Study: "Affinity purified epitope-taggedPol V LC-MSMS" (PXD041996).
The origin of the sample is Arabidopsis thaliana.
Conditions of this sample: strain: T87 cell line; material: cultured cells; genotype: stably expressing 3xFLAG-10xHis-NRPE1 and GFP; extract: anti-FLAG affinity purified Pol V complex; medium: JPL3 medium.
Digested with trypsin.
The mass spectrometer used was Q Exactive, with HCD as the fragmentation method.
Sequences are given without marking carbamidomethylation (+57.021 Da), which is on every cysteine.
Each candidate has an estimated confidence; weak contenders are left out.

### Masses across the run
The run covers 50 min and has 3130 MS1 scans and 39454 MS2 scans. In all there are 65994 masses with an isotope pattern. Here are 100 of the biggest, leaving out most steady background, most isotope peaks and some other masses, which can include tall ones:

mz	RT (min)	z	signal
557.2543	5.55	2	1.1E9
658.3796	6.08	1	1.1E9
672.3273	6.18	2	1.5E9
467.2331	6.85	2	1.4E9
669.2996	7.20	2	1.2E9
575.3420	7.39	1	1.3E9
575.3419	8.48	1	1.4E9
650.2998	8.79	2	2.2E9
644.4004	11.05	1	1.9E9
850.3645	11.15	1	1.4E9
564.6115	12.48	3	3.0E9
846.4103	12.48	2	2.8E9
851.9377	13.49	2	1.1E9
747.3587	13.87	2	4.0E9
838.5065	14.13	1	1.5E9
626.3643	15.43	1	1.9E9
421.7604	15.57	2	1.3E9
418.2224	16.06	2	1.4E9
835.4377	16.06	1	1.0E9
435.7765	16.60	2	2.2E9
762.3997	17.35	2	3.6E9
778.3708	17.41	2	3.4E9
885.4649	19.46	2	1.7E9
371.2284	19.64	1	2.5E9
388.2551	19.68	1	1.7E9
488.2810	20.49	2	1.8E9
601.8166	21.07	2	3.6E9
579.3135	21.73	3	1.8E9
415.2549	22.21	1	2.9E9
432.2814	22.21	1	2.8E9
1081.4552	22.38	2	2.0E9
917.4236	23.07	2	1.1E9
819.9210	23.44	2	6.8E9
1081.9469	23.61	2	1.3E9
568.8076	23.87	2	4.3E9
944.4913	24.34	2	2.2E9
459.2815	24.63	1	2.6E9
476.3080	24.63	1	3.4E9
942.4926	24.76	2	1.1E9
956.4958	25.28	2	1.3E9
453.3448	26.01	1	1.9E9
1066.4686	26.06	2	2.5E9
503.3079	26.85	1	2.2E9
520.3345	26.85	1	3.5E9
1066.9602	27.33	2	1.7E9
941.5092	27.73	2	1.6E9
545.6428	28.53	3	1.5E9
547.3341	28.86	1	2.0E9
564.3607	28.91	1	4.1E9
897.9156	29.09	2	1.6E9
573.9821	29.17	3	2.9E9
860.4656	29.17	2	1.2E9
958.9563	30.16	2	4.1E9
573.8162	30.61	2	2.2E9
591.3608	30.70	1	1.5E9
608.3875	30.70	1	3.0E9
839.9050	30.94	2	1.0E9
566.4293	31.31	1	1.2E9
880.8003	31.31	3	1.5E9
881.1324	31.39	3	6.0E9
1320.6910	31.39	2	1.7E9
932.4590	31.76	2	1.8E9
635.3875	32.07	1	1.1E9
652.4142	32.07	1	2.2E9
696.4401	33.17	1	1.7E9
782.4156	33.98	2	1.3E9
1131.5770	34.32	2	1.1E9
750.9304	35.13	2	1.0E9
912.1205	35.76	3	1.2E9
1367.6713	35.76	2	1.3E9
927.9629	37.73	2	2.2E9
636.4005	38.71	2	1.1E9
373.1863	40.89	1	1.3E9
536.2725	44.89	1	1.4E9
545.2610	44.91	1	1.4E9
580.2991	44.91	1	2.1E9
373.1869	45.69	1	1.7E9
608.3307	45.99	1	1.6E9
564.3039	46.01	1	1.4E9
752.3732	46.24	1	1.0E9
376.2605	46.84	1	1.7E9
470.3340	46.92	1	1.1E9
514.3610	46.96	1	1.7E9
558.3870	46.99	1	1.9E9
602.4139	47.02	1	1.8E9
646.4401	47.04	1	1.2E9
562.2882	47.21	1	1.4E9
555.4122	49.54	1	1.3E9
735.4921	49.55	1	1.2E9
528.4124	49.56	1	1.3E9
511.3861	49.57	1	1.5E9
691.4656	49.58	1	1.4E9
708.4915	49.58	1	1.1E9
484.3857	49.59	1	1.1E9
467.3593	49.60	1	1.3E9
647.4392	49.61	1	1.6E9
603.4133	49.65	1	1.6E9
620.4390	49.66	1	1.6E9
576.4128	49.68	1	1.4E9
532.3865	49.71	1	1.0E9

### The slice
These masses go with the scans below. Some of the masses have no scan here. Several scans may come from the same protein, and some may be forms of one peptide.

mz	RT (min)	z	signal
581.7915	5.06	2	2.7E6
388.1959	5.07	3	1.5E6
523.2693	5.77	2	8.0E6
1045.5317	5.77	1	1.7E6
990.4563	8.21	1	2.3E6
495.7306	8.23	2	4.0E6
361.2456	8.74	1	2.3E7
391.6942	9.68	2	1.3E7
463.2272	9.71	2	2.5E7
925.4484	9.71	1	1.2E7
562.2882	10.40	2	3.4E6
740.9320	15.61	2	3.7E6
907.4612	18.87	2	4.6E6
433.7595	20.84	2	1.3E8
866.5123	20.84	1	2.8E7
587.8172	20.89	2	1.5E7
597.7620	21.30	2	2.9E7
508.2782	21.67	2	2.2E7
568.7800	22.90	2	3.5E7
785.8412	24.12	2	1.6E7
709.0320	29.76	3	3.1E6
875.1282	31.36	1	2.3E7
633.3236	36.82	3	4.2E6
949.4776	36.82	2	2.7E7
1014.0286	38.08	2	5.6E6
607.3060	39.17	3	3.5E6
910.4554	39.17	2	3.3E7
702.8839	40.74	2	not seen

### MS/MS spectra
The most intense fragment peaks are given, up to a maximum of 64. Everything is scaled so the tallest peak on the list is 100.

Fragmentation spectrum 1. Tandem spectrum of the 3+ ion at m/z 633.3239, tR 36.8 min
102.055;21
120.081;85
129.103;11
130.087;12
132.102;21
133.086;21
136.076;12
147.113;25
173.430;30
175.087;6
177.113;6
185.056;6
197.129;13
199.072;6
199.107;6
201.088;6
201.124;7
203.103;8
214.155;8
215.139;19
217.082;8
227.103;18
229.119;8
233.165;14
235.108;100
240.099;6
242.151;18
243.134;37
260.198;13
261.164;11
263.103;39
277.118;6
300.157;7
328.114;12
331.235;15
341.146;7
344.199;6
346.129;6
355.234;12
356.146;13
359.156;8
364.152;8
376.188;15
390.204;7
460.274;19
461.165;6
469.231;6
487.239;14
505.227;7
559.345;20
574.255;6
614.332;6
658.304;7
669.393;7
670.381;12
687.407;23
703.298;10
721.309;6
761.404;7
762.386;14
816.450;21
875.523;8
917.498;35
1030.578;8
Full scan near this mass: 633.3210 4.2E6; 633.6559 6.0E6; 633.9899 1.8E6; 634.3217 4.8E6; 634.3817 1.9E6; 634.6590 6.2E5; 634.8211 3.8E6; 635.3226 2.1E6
Best match: DFIESEFLTEQVEAIK
Confidence in the match: confident, 99%
Alternative assignments: none
Protein: Ferritin-4, chloroplastic (FER4, Q9S756)
Peak assignments:
102.06 → immonium E
120.08 → immonium F
129.10 → y1-18
130.09 → y1-17
147.11 → y1
197.13 → int LT-18
199.07 → int ES-18
201.09 → int EA
201.12 → int VE-28
215.14 → int LT
217.08 → int ES
229.12 → int VE
235.11 → a2
243.13 → int IE
260.20 → y2
263.10 → b2
277.12 → int EF
300.16 → int VEA
331.24 → y3
341.15 → int TEQ-18
359.16 → int TEQ
364.15 → int SEF
376.19 → b3
390.20 → int FIE
460.27 → y4
505.23 → b4
559.35 → y5
574.26 → b5-18
669.39 → y6-18
670.38 → y6-17
687.41 → y6
703.30 → b6-18
721.31 → b6
816.45 → y7
917.50 → y8
1030.58 → y9

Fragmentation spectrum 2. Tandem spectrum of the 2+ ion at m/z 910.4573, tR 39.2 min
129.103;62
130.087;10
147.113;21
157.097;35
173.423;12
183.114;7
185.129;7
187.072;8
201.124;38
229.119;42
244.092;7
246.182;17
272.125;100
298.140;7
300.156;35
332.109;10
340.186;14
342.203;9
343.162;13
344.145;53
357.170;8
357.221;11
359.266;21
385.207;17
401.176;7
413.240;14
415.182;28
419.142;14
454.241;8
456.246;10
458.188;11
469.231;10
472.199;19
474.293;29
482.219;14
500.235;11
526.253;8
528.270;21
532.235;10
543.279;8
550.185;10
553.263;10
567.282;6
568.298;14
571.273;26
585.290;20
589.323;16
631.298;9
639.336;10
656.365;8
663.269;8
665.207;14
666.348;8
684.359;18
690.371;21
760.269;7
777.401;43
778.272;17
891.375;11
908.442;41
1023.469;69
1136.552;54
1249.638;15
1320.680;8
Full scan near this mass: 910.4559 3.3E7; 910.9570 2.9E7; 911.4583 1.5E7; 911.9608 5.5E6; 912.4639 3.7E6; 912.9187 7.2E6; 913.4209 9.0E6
Best match: GVDLDALLDMSTDDLVK
Confidence in the match: confident, 99%
Alternative assignments: none
Protein: Small ribosomal subunit protein uS19x (RPS15D, Q9FY64) (or a close relative)
Peak assignments:
129.10 → a2
130.09 → y1-17
147.11 → y1
157.10 → b2
185.13 → int AL
187.07 → int DA
201.12 → int DL-28
229.12 → int DL
246.18 → y2
272.13 → b3
300.16 → int LDA
332.11 → int TDD
342.20 → int LLD
344.15 → int DLD
359.27 → y3
385.21 → b4
413.24 → int LDAL
415.18 → int DLDA
419.14 → int STDD
474.29 → y4
500.24 → b5
543.28 → a6
553.26 → b6-18
571.27 → b6
589.32 → y5
656.37 → a7
666.35 → b7-18
684.36 → b7
690.37 → y6
777.40 → y7
908.44 → y8
1023.47 → y9
1136.55 → y10
1249.64 → y11
1320.68 → y12

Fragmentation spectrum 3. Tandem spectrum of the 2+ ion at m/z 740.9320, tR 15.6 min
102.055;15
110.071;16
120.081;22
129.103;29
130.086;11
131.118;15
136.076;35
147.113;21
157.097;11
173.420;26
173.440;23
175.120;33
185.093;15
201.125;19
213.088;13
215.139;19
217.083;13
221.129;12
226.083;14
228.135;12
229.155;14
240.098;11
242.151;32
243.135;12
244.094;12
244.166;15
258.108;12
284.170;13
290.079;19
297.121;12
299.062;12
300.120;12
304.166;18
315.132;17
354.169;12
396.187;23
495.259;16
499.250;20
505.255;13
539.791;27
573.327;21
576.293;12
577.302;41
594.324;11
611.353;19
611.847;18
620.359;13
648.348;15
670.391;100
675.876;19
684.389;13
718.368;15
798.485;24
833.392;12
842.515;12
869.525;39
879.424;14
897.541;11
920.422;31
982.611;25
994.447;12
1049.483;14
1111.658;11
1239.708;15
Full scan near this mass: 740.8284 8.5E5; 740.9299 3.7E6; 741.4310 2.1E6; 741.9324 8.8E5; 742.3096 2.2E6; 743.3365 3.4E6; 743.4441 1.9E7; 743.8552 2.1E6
Best match: IQQELAKPGVLER
Confidence in the match: confident, 99%
Alternative assignments: none
Protein: Glutathione synthetase, chloroplastic (GSH2, P46416)
Peak assignments:
102.06 → immonium E
175.12 → y1
242.15 → b2
304.17 → y2
499.25 → b4
594.32 → b5-18
611.35 → y11-18^2
611.85 → y11-17^2
620.36 → y11^2
670.39 → y6
675.88 → y12-17^2
684.39 → y12^2
798.49 → y7
869.53 → y8
982.61 → y9
1111.66 → y10
1239.71 → y11

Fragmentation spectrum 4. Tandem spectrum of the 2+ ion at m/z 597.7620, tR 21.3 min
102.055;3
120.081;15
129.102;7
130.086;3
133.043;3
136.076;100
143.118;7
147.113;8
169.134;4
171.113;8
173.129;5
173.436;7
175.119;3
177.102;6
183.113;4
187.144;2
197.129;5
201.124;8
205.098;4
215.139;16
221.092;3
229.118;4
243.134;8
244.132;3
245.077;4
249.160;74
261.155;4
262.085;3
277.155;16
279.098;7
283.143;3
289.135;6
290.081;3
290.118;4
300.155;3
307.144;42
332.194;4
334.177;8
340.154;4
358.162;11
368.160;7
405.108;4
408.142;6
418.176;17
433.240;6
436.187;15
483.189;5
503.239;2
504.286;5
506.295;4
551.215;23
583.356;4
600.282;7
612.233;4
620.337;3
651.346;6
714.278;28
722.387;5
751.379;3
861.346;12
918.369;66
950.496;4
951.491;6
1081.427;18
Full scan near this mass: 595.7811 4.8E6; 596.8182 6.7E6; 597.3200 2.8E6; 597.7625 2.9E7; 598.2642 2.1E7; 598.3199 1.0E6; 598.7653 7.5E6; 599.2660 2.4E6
Best match: IYGFYDECK
Confidence in the match: confident, 99%
Alternative assignments: none
Protein: Serine/threonine-protein phosphatase PP1 isozyme 2 (TOPP2, P48482) (or a close relative)
Peak assignments:
102.06 → immonium E
120.08 → immonium F
129.10 → y1-18
130.09 → y1-17
133.04 → immonium C(cam)
136.08 → immonium Y
147.11 → y1
177.10 → int GF-28
205.10 → int GF
221.09 → int YG
245.08 → int DE
249.16 → a2
262.09 → int EC-28
277.16 → b2
279.10 → int YD
289.14 → y2-18
290.08 → int EC
290.12 → y2-17
307.14 → y2
334.18 → b3
368.16 → int YGF
405.11 → int DEC
408.14 → int YDE
418.18 → y3-18
436.19 → y3
483.19 → int GFYD
551.22 → y4
714.28 → y5
861.35 → y6
918.37 → y7
1081.43 → y8

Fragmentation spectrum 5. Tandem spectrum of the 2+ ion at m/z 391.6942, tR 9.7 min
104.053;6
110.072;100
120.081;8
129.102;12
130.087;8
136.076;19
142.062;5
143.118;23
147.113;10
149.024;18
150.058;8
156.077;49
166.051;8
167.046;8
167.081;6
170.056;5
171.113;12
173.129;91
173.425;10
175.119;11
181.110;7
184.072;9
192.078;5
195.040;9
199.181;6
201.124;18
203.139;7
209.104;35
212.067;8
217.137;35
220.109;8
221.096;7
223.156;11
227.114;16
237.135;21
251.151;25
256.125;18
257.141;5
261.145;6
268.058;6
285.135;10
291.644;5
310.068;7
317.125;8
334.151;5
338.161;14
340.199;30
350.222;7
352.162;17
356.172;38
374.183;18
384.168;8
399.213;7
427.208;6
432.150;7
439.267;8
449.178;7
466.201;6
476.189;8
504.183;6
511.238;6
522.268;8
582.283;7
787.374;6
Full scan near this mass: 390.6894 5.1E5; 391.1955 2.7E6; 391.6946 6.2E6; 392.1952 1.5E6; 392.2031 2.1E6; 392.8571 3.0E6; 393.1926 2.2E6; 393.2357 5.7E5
Best match: NNDVHLA
Confidence in the match: possible, 50%
Alternative assignments: none
Protein: Ferritin-4, chloroplastic (FER4, Q9S756), if the peptide is right
Peak assignments:
110.07 → immonium H
203.14 → y2
212.07 → b2-17
338.16 → b6-18^2
340.20 → y3
439.27 → y4

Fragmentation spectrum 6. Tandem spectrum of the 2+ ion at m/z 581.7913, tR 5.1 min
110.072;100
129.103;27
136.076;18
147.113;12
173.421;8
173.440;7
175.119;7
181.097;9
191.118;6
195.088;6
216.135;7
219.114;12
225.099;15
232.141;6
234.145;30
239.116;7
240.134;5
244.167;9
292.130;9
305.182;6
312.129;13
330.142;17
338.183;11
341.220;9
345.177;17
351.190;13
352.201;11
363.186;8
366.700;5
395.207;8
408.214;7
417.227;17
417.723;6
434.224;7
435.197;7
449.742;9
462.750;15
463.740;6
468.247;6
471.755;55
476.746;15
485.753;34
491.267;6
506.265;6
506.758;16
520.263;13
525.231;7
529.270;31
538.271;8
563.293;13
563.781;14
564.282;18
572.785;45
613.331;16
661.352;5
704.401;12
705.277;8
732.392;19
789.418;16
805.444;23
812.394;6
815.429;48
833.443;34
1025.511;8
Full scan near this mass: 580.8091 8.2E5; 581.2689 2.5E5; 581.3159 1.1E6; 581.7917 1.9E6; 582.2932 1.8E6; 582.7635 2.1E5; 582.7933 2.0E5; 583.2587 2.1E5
Best match: HGRPGVGATHSS
Confidence in the match: confident, 99%
Alternative assignments: none
Protein: Small ribosomal subunit protein uS19x (RPS15D, Q9FY64) (or a close relative)
Peak assignments:
110.07 → immonium H
195.09 → b2
225.10 → int HS
239.12 → int TH
312.13 → y3-18
330.14 → y3
351.19 → b3
366.70 → b8^2
408.21 → b9-18^2
417.23 → b9^2
476.75 → b10-18^2
485.75 → b10^2
520.26 → b11-18^2
529.27 → b11^2
572.79 → p-18^2
661.35 → b7
704.40 → a8
732.39 → b8
805.44 → a9
812.39 → y9
815.43 → b9-18
833.44 → b9
1025.51 → y11

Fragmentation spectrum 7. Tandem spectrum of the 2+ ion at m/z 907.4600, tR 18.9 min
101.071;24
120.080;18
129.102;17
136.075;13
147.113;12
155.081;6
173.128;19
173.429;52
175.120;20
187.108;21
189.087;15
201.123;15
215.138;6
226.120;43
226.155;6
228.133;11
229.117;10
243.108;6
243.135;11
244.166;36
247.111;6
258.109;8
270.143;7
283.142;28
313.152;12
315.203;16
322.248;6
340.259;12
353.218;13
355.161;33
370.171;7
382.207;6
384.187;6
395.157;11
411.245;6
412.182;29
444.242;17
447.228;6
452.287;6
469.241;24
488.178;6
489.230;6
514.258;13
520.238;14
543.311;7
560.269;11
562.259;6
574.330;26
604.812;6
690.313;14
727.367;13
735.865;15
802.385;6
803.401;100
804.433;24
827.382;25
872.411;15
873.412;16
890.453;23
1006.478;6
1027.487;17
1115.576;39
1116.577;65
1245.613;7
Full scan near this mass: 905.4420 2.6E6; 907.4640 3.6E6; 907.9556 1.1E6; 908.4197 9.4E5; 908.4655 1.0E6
Best match: STVGPQEPQSPYVEAPK
Confidence in the match: probable, 90%
Alternative assignments: none
Protein: DNAJ heat shock N-terminal domain-containing protein (At1g21080, Q9LPU3)
Peak assignments:
101.07 → immonium Q
129.10 → y1-18
136.08 → immonium Y
147.11 → y1
189.09 → b2
226.16 → y2-18
244.17 → y2
270.14 → b3-18
315.20 → y3
444.24 → y4
543.31 → y5
890.45 → y8
1115.58 → y10

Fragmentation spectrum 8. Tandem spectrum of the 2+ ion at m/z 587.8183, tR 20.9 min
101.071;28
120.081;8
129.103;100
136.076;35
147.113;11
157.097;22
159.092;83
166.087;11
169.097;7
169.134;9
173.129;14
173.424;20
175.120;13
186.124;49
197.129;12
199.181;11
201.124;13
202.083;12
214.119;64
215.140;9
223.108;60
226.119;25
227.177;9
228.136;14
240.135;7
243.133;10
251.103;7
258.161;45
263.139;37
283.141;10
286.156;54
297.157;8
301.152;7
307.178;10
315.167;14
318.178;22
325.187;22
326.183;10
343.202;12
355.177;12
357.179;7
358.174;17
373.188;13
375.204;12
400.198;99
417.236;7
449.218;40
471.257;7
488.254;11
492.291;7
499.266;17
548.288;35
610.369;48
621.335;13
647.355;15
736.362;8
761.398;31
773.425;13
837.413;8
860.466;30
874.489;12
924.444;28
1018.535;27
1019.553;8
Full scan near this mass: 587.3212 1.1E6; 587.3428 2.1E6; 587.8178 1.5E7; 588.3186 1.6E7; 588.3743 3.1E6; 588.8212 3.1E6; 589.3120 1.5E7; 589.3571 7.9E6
Best match: GVGSLNVVMGNK
Confidence in the match: confident, 99%
Alternative assignments: none
Protein: Solanesyl diphosphate synthase 3, chloroplastic/mitochondrial (SPS3, Q5HZ00)
Peak assignments:
129.10 → a2
147.11 → y1
157.10 → b2
186.12 → a3
214.12 → b3
283.14 → b4-18
297.16 → int SLN-18
301.15 → b4
315.17 → int SLN
318.18 → y3
449.22 → y4
548.29 → y5
647.36 → y6
761.40 → y7
874.49 → y8
1018.54 → y10

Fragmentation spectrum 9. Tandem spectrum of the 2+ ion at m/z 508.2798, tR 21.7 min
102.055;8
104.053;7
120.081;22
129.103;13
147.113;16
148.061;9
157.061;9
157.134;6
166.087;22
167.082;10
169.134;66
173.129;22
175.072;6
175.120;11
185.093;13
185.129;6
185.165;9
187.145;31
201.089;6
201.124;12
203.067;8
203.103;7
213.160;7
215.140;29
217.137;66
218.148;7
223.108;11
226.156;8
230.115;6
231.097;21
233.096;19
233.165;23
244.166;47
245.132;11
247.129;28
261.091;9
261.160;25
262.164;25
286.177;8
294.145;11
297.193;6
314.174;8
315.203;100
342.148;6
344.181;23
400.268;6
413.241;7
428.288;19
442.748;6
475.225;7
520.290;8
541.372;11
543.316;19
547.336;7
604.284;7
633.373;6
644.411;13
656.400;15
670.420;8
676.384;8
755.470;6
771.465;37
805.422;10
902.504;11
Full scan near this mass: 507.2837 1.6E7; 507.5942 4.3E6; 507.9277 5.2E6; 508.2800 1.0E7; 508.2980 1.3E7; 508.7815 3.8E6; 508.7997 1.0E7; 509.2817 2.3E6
Best match: EMVLAEVPK
Confidence in the match: probable, 90%
Alternative assignments: none
Protein: Solanesyl diphosphate synthase 3, chloroplastic/mitochondrial (SPS3, Q5HZ00)
Peak assignments:
102.06 → a1
104.05 → immonium M
129.10 → y1-18
147.11 → y1
226.16 → y2-18
233.10 → a2
244.17 → y2
261.09 → b2
342.15 → b3-18
543.32 → y5
656.40 → y6
755.47 → y7

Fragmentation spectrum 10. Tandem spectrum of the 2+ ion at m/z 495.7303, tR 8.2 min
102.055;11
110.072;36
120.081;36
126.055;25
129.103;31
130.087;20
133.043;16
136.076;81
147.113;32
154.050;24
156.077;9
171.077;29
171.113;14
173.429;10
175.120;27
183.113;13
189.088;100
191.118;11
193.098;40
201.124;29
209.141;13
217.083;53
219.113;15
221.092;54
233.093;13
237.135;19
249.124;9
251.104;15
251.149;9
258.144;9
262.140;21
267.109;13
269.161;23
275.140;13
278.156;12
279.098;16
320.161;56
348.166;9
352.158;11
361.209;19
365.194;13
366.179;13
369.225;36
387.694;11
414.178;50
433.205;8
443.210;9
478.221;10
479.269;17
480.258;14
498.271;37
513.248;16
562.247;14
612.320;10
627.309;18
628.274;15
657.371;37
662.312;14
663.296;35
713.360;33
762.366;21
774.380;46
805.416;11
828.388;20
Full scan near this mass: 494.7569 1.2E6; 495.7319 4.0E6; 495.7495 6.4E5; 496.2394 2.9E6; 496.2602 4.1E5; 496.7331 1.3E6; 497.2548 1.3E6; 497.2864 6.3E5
Best match: SEFEHVDK
Confidence in the match: confident, 99%
Alternative assignments: none
Protein: Ferritin-4, chloroplastic (FER4, Q9S756)
Peak assignments:
102.06 → immonium E
110.07 → immonium H
120.08 → immonium F
129.10 → y1-18
130.09 → y1-17
147.11 → y1
189.09 → a2
217.08 → b2
262.14 → y2
348.17 → int EHV-18
361.21 → y3
366.18 → int EHV
387.69 → y6^2
414.18 → int FEH
443.21 → y7-18^2
480.26 → y4-18
498.27 → y4
513.25 → int FEHV
627.31 → y5
774.38 → y6

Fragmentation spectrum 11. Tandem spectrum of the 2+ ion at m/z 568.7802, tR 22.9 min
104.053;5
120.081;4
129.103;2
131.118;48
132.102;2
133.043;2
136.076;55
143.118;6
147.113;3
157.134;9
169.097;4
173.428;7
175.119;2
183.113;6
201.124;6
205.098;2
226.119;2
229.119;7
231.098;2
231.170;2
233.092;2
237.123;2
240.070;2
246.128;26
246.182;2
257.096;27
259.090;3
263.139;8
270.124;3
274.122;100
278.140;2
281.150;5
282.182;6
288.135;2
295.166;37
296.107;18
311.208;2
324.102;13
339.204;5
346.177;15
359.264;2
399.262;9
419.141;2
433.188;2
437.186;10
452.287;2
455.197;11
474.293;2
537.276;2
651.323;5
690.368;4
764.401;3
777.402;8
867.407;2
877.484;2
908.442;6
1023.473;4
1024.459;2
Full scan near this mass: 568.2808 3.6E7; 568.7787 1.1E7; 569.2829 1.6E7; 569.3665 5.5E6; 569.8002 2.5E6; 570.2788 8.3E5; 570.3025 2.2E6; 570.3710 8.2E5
Compared with scan 2, this peptide measures about 683.35 Da lighter. Shared peaks include that scan's y1, y2, y3, y4, y6, y7, y8 and y9.
Best match: LDMSTDDLVK
Confidence in the match: confident, 99%
Alternative assignments: none
Protein: Small ribosomal subunit protein uS19x (RPS15D, Q9FY64) (or a close relative)
Peak assignments:
104.05 → immonium M
129.10 → y1-18
147.11 → y1
201.12 → a2
229.12 → b2
246.18 → y2
295.17 → y5^2
359.26 → y3
474.29 → y4
690.37 → y6
777.40 → y7
908.44 → y8
1023.47 → y9

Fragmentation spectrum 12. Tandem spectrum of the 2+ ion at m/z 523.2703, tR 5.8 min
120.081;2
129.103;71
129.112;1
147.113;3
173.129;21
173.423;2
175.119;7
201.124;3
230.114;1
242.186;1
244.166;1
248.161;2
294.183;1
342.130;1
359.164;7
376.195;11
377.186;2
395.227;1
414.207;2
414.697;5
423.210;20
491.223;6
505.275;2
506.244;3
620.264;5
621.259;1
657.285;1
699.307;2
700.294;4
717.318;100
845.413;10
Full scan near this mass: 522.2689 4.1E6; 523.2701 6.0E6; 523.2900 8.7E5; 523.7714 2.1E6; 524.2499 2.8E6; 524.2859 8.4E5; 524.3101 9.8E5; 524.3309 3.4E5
Best match: SIKPEDSNR
Confidence in the match: confident, 99%
Alternative assignments: none
Protein: Single-stranded DNA-binding protein WHY3, chloroplastic (WHY3, Q66GR6)
Peak assignments:
173.13 → a2
175.12 → y1
201.12 → b2
242.19 → int IK
342.13 → int PED
359.16 → y6^2
376.20 → y3
414.21 → y7-18^2
414.70 → y7-17^2
423.21 → y7^2
491.22 → y4
620.26 → y5
699.31 → y6-18
700.29 → y6-17
717.32 → y6
845.41 → y7

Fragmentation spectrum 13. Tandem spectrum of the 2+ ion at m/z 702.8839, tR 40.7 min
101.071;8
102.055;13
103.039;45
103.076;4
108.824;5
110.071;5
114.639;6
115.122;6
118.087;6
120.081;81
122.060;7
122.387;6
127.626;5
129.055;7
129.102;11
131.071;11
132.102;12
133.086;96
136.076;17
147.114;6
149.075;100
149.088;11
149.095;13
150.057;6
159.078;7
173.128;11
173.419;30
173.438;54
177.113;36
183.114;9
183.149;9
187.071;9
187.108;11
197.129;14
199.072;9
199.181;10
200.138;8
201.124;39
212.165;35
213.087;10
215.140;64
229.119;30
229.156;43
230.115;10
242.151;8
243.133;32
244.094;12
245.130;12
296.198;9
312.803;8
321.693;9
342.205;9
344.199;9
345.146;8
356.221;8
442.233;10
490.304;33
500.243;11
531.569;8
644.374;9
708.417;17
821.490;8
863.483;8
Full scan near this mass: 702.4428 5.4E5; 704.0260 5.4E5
Best match: not identified

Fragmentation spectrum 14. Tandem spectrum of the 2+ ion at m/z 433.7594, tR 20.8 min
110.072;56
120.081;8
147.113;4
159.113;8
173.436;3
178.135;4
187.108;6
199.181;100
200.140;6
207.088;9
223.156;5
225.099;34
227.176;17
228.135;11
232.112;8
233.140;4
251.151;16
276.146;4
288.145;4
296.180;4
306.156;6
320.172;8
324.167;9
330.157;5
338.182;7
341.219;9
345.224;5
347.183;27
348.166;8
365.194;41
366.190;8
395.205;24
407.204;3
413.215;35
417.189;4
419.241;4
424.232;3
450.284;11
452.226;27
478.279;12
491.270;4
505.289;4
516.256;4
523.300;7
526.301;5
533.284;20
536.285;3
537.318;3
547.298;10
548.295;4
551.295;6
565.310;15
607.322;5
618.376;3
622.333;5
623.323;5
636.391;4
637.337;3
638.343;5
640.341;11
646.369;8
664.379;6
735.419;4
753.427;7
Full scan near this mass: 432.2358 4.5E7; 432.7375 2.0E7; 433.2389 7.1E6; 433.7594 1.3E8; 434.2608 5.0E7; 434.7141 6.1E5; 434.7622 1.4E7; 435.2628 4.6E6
Best match: LLNLHSVA
Confidence in the match: confident, 99%
Alternative assignments: none
Protein: Ferritin-4, chloroplastic (FER4, Q9S756) (or a close relative)
Peak assignments:
110.07 → immonium H
199.18 → a2
227.18 → b2
306.16 → int HSV-18
320.17 → int LHS-18
324.17 → int HSV
338.18 → int LHS
341.22 → b3
365.19 → int NLH
395.21 → y4-18
413.22 → y4
452.23 → int NLHS
478.28 → int LNLH
526.30 → y5
622.33 → y6-18
640.34 → y6
735.42 → y7-18
753.43 → y7

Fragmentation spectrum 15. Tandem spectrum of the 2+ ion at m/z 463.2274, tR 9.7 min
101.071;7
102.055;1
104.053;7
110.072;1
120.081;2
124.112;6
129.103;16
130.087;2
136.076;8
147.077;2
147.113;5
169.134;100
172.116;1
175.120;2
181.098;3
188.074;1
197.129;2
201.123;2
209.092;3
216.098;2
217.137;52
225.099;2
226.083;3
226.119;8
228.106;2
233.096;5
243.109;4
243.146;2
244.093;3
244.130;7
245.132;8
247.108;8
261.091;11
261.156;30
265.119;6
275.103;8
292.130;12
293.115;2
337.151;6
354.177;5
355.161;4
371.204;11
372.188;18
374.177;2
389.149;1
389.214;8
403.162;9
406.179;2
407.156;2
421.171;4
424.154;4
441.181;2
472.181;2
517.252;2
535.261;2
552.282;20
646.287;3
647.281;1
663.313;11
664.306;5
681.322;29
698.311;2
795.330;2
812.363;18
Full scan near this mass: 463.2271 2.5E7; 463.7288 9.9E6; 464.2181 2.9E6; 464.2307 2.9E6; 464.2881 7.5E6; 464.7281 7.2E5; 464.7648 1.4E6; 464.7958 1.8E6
Best match: LMEYQNK
Confidence in the match: confident, 99%
Alternative assignments: none
Protein: Ferritin-4, chloroplastic (FER4, Q9S756) (or a close relative)
Peak assignments:
101.07 → immonium Q
102.06 → immonium E
104.05 → immonium M
129.10 → y1-18
130.09 → y1-17
136.08 → immonium Y
147.11 → y1
217.14 → a2
233.10 → int ME-28
243.11 → int QN
243.15 → y2-18
244.13 → y2-17
245.13 → b2
261.09 → int ME
261.16 → y2
265.12 → int EY-28
275.10 → int EY-18
292.13 → int YQ
293.12 → int EY
371.20 → y3-18
372.19 → y3-17
374.18 → b3
389.21 → y3
403.16 → int EYQ-18
421.17 → int EYQ
424.15 → int MEY
552.28 → y4
647.28 → b5-18
663.31 → y5-18
681.32 → y5
795.33 → y6-17
812.36 → y6

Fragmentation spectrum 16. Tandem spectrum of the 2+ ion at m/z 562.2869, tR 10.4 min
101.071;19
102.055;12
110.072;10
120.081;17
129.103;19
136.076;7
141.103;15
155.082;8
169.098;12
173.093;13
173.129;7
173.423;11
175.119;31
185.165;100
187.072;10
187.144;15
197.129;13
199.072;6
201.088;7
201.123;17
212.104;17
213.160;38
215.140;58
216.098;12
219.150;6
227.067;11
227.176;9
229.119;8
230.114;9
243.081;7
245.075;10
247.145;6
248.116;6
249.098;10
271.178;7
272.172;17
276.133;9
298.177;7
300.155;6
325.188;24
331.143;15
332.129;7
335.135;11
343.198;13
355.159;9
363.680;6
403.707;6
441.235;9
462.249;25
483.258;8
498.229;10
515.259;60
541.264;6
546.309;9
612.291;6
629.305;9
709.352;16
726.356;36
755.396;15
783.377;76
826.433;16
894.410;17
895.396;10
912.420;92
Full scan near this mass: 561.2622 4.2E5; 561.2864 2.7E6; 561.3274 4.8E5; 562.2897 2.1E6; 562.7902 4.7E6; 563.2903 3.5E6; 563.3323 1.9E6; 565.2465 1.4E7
Best match: EAPAGEKPEPV
Confidence in the match: probable, 85%
Alternative assignments: none
Protein: Small ribosomal subunit protein uS19x (RPS15D, Q9FY64)
Peak assignments:
102.06 → a1
173.09 → a2
197.13 → y2-18
201.09 → b2
215.14 → y2
441.24 → y4
462.25 → y9^2
755.40 → y7
826.43 → y8

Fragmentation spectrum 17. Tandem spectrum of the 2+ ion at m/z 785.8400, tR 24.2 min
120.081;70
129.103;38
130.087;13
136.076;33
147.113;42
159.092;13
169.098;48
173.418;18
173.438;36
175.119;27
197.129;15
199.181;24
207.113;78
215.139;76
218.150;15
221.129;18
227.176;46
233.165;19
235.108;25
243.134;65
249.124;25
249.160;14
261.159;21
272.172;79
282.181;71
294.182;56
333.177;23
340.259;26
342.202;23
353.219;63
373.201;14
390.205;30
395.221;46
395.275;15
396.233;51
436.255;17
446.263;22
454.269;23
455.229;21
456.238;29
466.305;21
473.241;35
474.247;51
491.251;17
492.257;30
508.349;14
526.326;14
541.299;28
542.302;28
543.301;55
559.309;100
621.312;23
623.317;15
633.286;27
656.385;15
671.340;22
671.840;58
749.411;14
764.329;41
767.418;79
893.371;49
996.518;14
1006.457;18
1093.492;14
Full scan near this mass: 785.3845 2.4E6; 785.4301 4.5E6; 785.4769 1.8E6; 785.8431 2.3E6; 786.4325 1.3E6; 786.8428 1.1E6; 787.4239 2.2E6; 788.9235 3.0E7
Best match: SFENSLEMAEEER
Confidence in the match: probable, 95%
Alternative assignments: none
Protein: Small ribosomal subunit protein uS9m (RPS9M, Q8L6Z4)
Peak assignments:
120.08 → immonium F
175.12 → y1
207.11 → a2
235.11 → b2
633.29 → y5
764.33 → y6
893.37 → y7
1006.46 → y8
1093.49 → y9

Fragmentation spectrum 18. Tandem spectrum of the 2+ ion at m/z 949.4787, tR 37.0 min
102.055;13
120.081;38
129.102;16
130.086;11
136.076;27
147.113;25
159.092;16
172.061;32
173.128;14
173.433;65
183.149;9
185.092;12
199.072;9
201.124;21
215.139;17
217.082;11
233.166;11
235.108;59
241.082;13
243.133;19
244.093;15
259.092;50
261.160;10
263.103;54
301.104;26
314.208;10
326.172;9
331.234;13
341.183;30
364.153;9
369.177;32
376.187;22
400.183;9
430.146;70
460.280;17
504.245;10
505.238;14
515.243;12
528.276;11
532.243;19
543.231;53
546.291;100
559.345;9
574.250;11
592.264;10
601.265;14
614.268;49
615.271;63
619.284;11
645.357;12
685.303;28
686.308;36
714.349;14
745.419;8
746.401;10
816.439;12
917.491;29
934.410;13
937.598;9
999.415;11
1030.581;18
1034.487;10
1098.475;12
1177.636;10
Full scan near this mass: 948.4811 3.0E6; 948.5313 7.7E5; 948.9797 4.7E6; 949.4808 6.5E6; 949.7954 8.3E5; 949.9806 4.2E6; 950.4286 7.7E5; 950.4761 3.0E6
The same neutral mass as scan 1, in a different charge state and at about the same time. Recurring here: that scan's b4, y1, y3, y4, y5, y7, y8 and y9.
Best match: DFIESEFLTEQVEAIK
Confidence in the match: confident, 99%
Alternative assignments: none
Protein: Ferritin-4, chloroplastic (FER4, Q9S756)
Peak assignments:
102.06 → immonium E
120.08 → immonium F
129.10 → y1-18
130.09 → y1-17
147.11 → y1
235.11 → a2
263.10 → b2
314.21 → y3-17
331.23 → y3
364.15 → int SEF
376.19 → b3
460.28 → y4
505.24 → b4
559.35 → y5
574.25 → b5-18
592.26 → b5
816.44 → y7
917.49 → y8
1030.58 → y9
1177.64 → y10

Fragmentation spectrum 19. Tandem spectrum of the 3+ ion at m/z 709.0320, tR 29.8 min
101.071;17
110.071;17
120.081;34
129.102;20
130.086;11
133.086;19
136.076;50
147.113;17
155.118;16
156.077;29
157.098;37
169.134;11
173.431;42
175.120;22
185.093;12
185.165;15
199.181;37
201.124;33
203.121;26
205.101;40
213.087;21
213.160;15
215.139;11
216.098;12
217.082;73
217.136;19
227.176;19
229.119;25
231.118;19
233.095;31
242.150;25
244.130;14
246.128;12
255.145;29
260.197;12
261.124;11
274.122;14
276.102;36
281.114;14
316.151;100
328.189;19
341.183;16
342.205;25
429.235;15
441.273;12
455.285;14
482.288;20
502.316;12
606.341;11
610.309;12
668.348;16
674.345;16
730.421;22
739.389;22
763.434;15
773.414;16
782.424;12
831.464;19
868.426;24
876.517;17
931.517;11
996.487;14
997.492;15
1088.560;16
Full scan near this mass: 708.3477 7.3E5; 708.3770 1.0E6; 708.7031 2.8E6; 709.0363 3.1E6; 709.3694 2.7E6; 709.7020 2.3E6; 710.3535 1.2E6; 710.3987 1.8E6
Best match: ILCMHGGLSPDLTNVEQIK
Confidence in the match: probable, 90%
Alternative assignments: none
Protein: Serine/threonine-protein phosphatase PP1 isozyme 2 (TOPP2, P48482)
Peak assignments:
101.07 → immonium Q
110.07 → immonium H
129.10 → y1-18
130.09 → y1-17
147.11 → y1
199.18 → a2
227.18 → b2
260.20 → y2
730.42 → y6
831.46 → y7
997.49 → y18-18^2

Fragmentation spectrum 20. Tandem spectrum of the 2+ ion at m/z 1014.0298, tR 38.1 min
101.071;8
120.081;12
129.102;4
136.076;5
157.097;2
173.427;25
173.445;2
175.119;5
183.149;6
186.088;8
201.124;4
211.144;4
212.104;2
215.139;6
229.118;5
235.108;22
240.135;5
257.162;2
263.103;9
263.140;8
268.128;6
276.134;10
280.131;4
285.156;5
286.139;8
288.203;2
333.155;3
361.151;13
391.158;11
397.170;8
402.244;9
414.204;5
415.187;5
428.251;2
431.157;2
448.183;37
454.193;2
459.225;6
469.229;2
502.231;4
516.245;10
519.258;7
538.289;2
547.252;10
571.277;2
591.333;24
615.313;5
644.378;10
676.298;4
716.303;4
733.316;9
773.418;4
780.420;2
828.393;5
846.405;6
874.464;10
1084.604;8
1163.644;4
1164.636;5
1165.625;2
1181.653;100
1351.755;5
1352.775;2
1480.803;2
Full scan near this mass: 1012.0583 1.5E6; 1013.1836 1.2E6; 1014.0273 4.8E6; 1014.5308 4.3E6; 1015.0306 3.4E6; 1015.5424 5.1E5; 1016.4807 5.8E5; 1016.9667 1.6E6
Best match: DFQGVEGLPPLTEIENLR
Confidence in the match: confident, 99%
Alternative assignments: none
Protein: Small ribosomal subunit protein uS9m (RPS9M, Q8L6Z4)
Peak assignments:
101.07 → immonium Q
120.08 → immonium F
129.10 → int GV-28
157.10 → int GV
175.12 → y1
183.15 → int LP-28
186.09 → int QG
201.12 → int VE-28
211.14 → int LP
215.14 → int LT
229.12 → int VE
235.11 → a2
263.10 → b2
268.13 → int GVE-18
276.13 → int FQ
285.16 → int QGV
286.14 → int GVE
288.20 → y2
333.16 → int FQG
391.16 → b3
402.24 → y3
431.16 → b4-17
448.18 → b4
519.26 → a5
538.29 → int PPLTE
547.25 → b5
591.33 → y10^2
644.38 → y5
676.30 → b6
733.32 → b7
773.42 → y6
828.39 → b8-18
846.41 → b8
874.46 → y7
1084.60 → y9
1163.64 → y10-18
1164.64 → y10-17
1181.65 → y10
1351.76 → y12
1480.80 → y13

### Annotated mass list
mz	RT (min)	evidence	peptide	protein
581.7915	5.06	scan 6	HGRPGVGATHSS	RPS15D (or a close relative)
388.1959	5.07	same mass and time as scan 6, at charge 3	HGRPGVGATHSS	RPS15D (or a close relative)
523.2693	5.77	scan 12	SIKPEDSNR	WHY3
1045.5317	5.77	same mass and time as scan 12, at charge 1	SIKPEDSNR	WHY3
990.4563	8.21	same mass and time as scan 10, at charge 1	SEFEHVDK	FER4
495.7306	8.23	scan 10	SEFEHVDK	FER4
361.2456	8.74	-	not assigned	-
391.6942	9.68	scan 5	NNDVHLA (only a guess)	FER4, if the peptide is right
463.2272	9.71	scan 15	LMEYQNK	FER4 (or a close relative)
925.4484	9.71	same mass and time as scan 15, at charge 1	LMEYQNK	FER4 (or a close relative)
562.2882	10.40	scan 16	EAPAGEKPEPV	RPS15D
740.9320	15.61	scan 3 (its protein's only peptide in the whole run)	IQQELAKPGVLER	GSH2 (rests on one peptide)
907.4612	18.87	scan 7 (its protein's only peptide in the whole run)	STVGPQEPQSPYVEAPK	DNAJ heat shock N-terminal domain-containing protein (Q9LPU3) (rests on one peptide)
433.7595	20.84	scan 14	LLNLHSVA	FER4 (or a close relative)
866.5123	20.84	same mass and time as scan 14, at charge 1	LLNLHSVA	FER4 (or a close relative)
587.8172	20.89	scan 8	GVGSLNVVMGNK	SPS3
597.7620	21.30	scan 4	IYGFYDECK	TOPP2 (or a close relative)
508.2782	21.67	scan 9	EMVLAEVPK	SPS3
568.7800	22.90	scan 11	LDMSTDDLVK	RPS15D (or a close relative)
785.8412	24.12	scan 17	SFENSLEMAEEER	RPS9M
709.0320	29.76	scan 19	ILCMHGGLSPDLTNVEQIK	TOPP2
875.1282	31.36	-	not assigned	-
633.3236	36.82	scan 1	DFIESEFLTEQVEAIK	FER4
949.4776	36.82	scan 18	DFIESEFLTEQVEAIK	FER4
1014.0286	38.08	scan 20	DFQGVEGLPPLTEIENLR	RPS9M
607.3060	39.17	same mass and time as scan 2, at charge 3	GVDLDALLDMSTDDLVK	RPS15D (or a close relative)
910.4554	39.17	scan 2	GVDLDALLDMSTDDLVK	RPS15D (or a close relative)
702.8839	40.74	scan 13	not assigned	-

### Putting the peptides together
- Scans 1, 10, 14, 15 and 18: 4 peptides of Ferritin-4, chloroplastic (FER4, Q9S756). These scans cover residues 150-156, 171-178, 199-206 and 216-231 of its 259 residues. 2 of the peptides could also come from a close relative. Scan 5 may belong here too.
- Scans 2, 6, 11 and 16: 4 peptides of Small ribosomal subunit protein uS19x (RPS15D, Q9FY64). These scans cover residues 26-42, 73-83 and 135-146 of its 152 residues. 3 of the peptides could also come from a close relative.
- Scans 4 and 19: 2 peptides of Serine/threonine-protein phosphatase PP1 isozyme 2 (TOPP2, P48482). These scans cover residues 139-147 and 175-193 of its 312 residues. 1 of the peptides could also come from a close relative.
- Scans 8 and 9: 2 peptides of Solanesyl diphosphate synthase 3, chloroplastic/mitochondrial (SPS3, Q5HZ00). These scans cover residues 101-109 and 192-203 of its 422 residues.
- Scans 17 and 20: 2 peptides of Small ribosomal subunit protein uS9m (RPS9M, Q8L6Z4). These scans cover residues 196-208 and 254-271 of its 430 residues.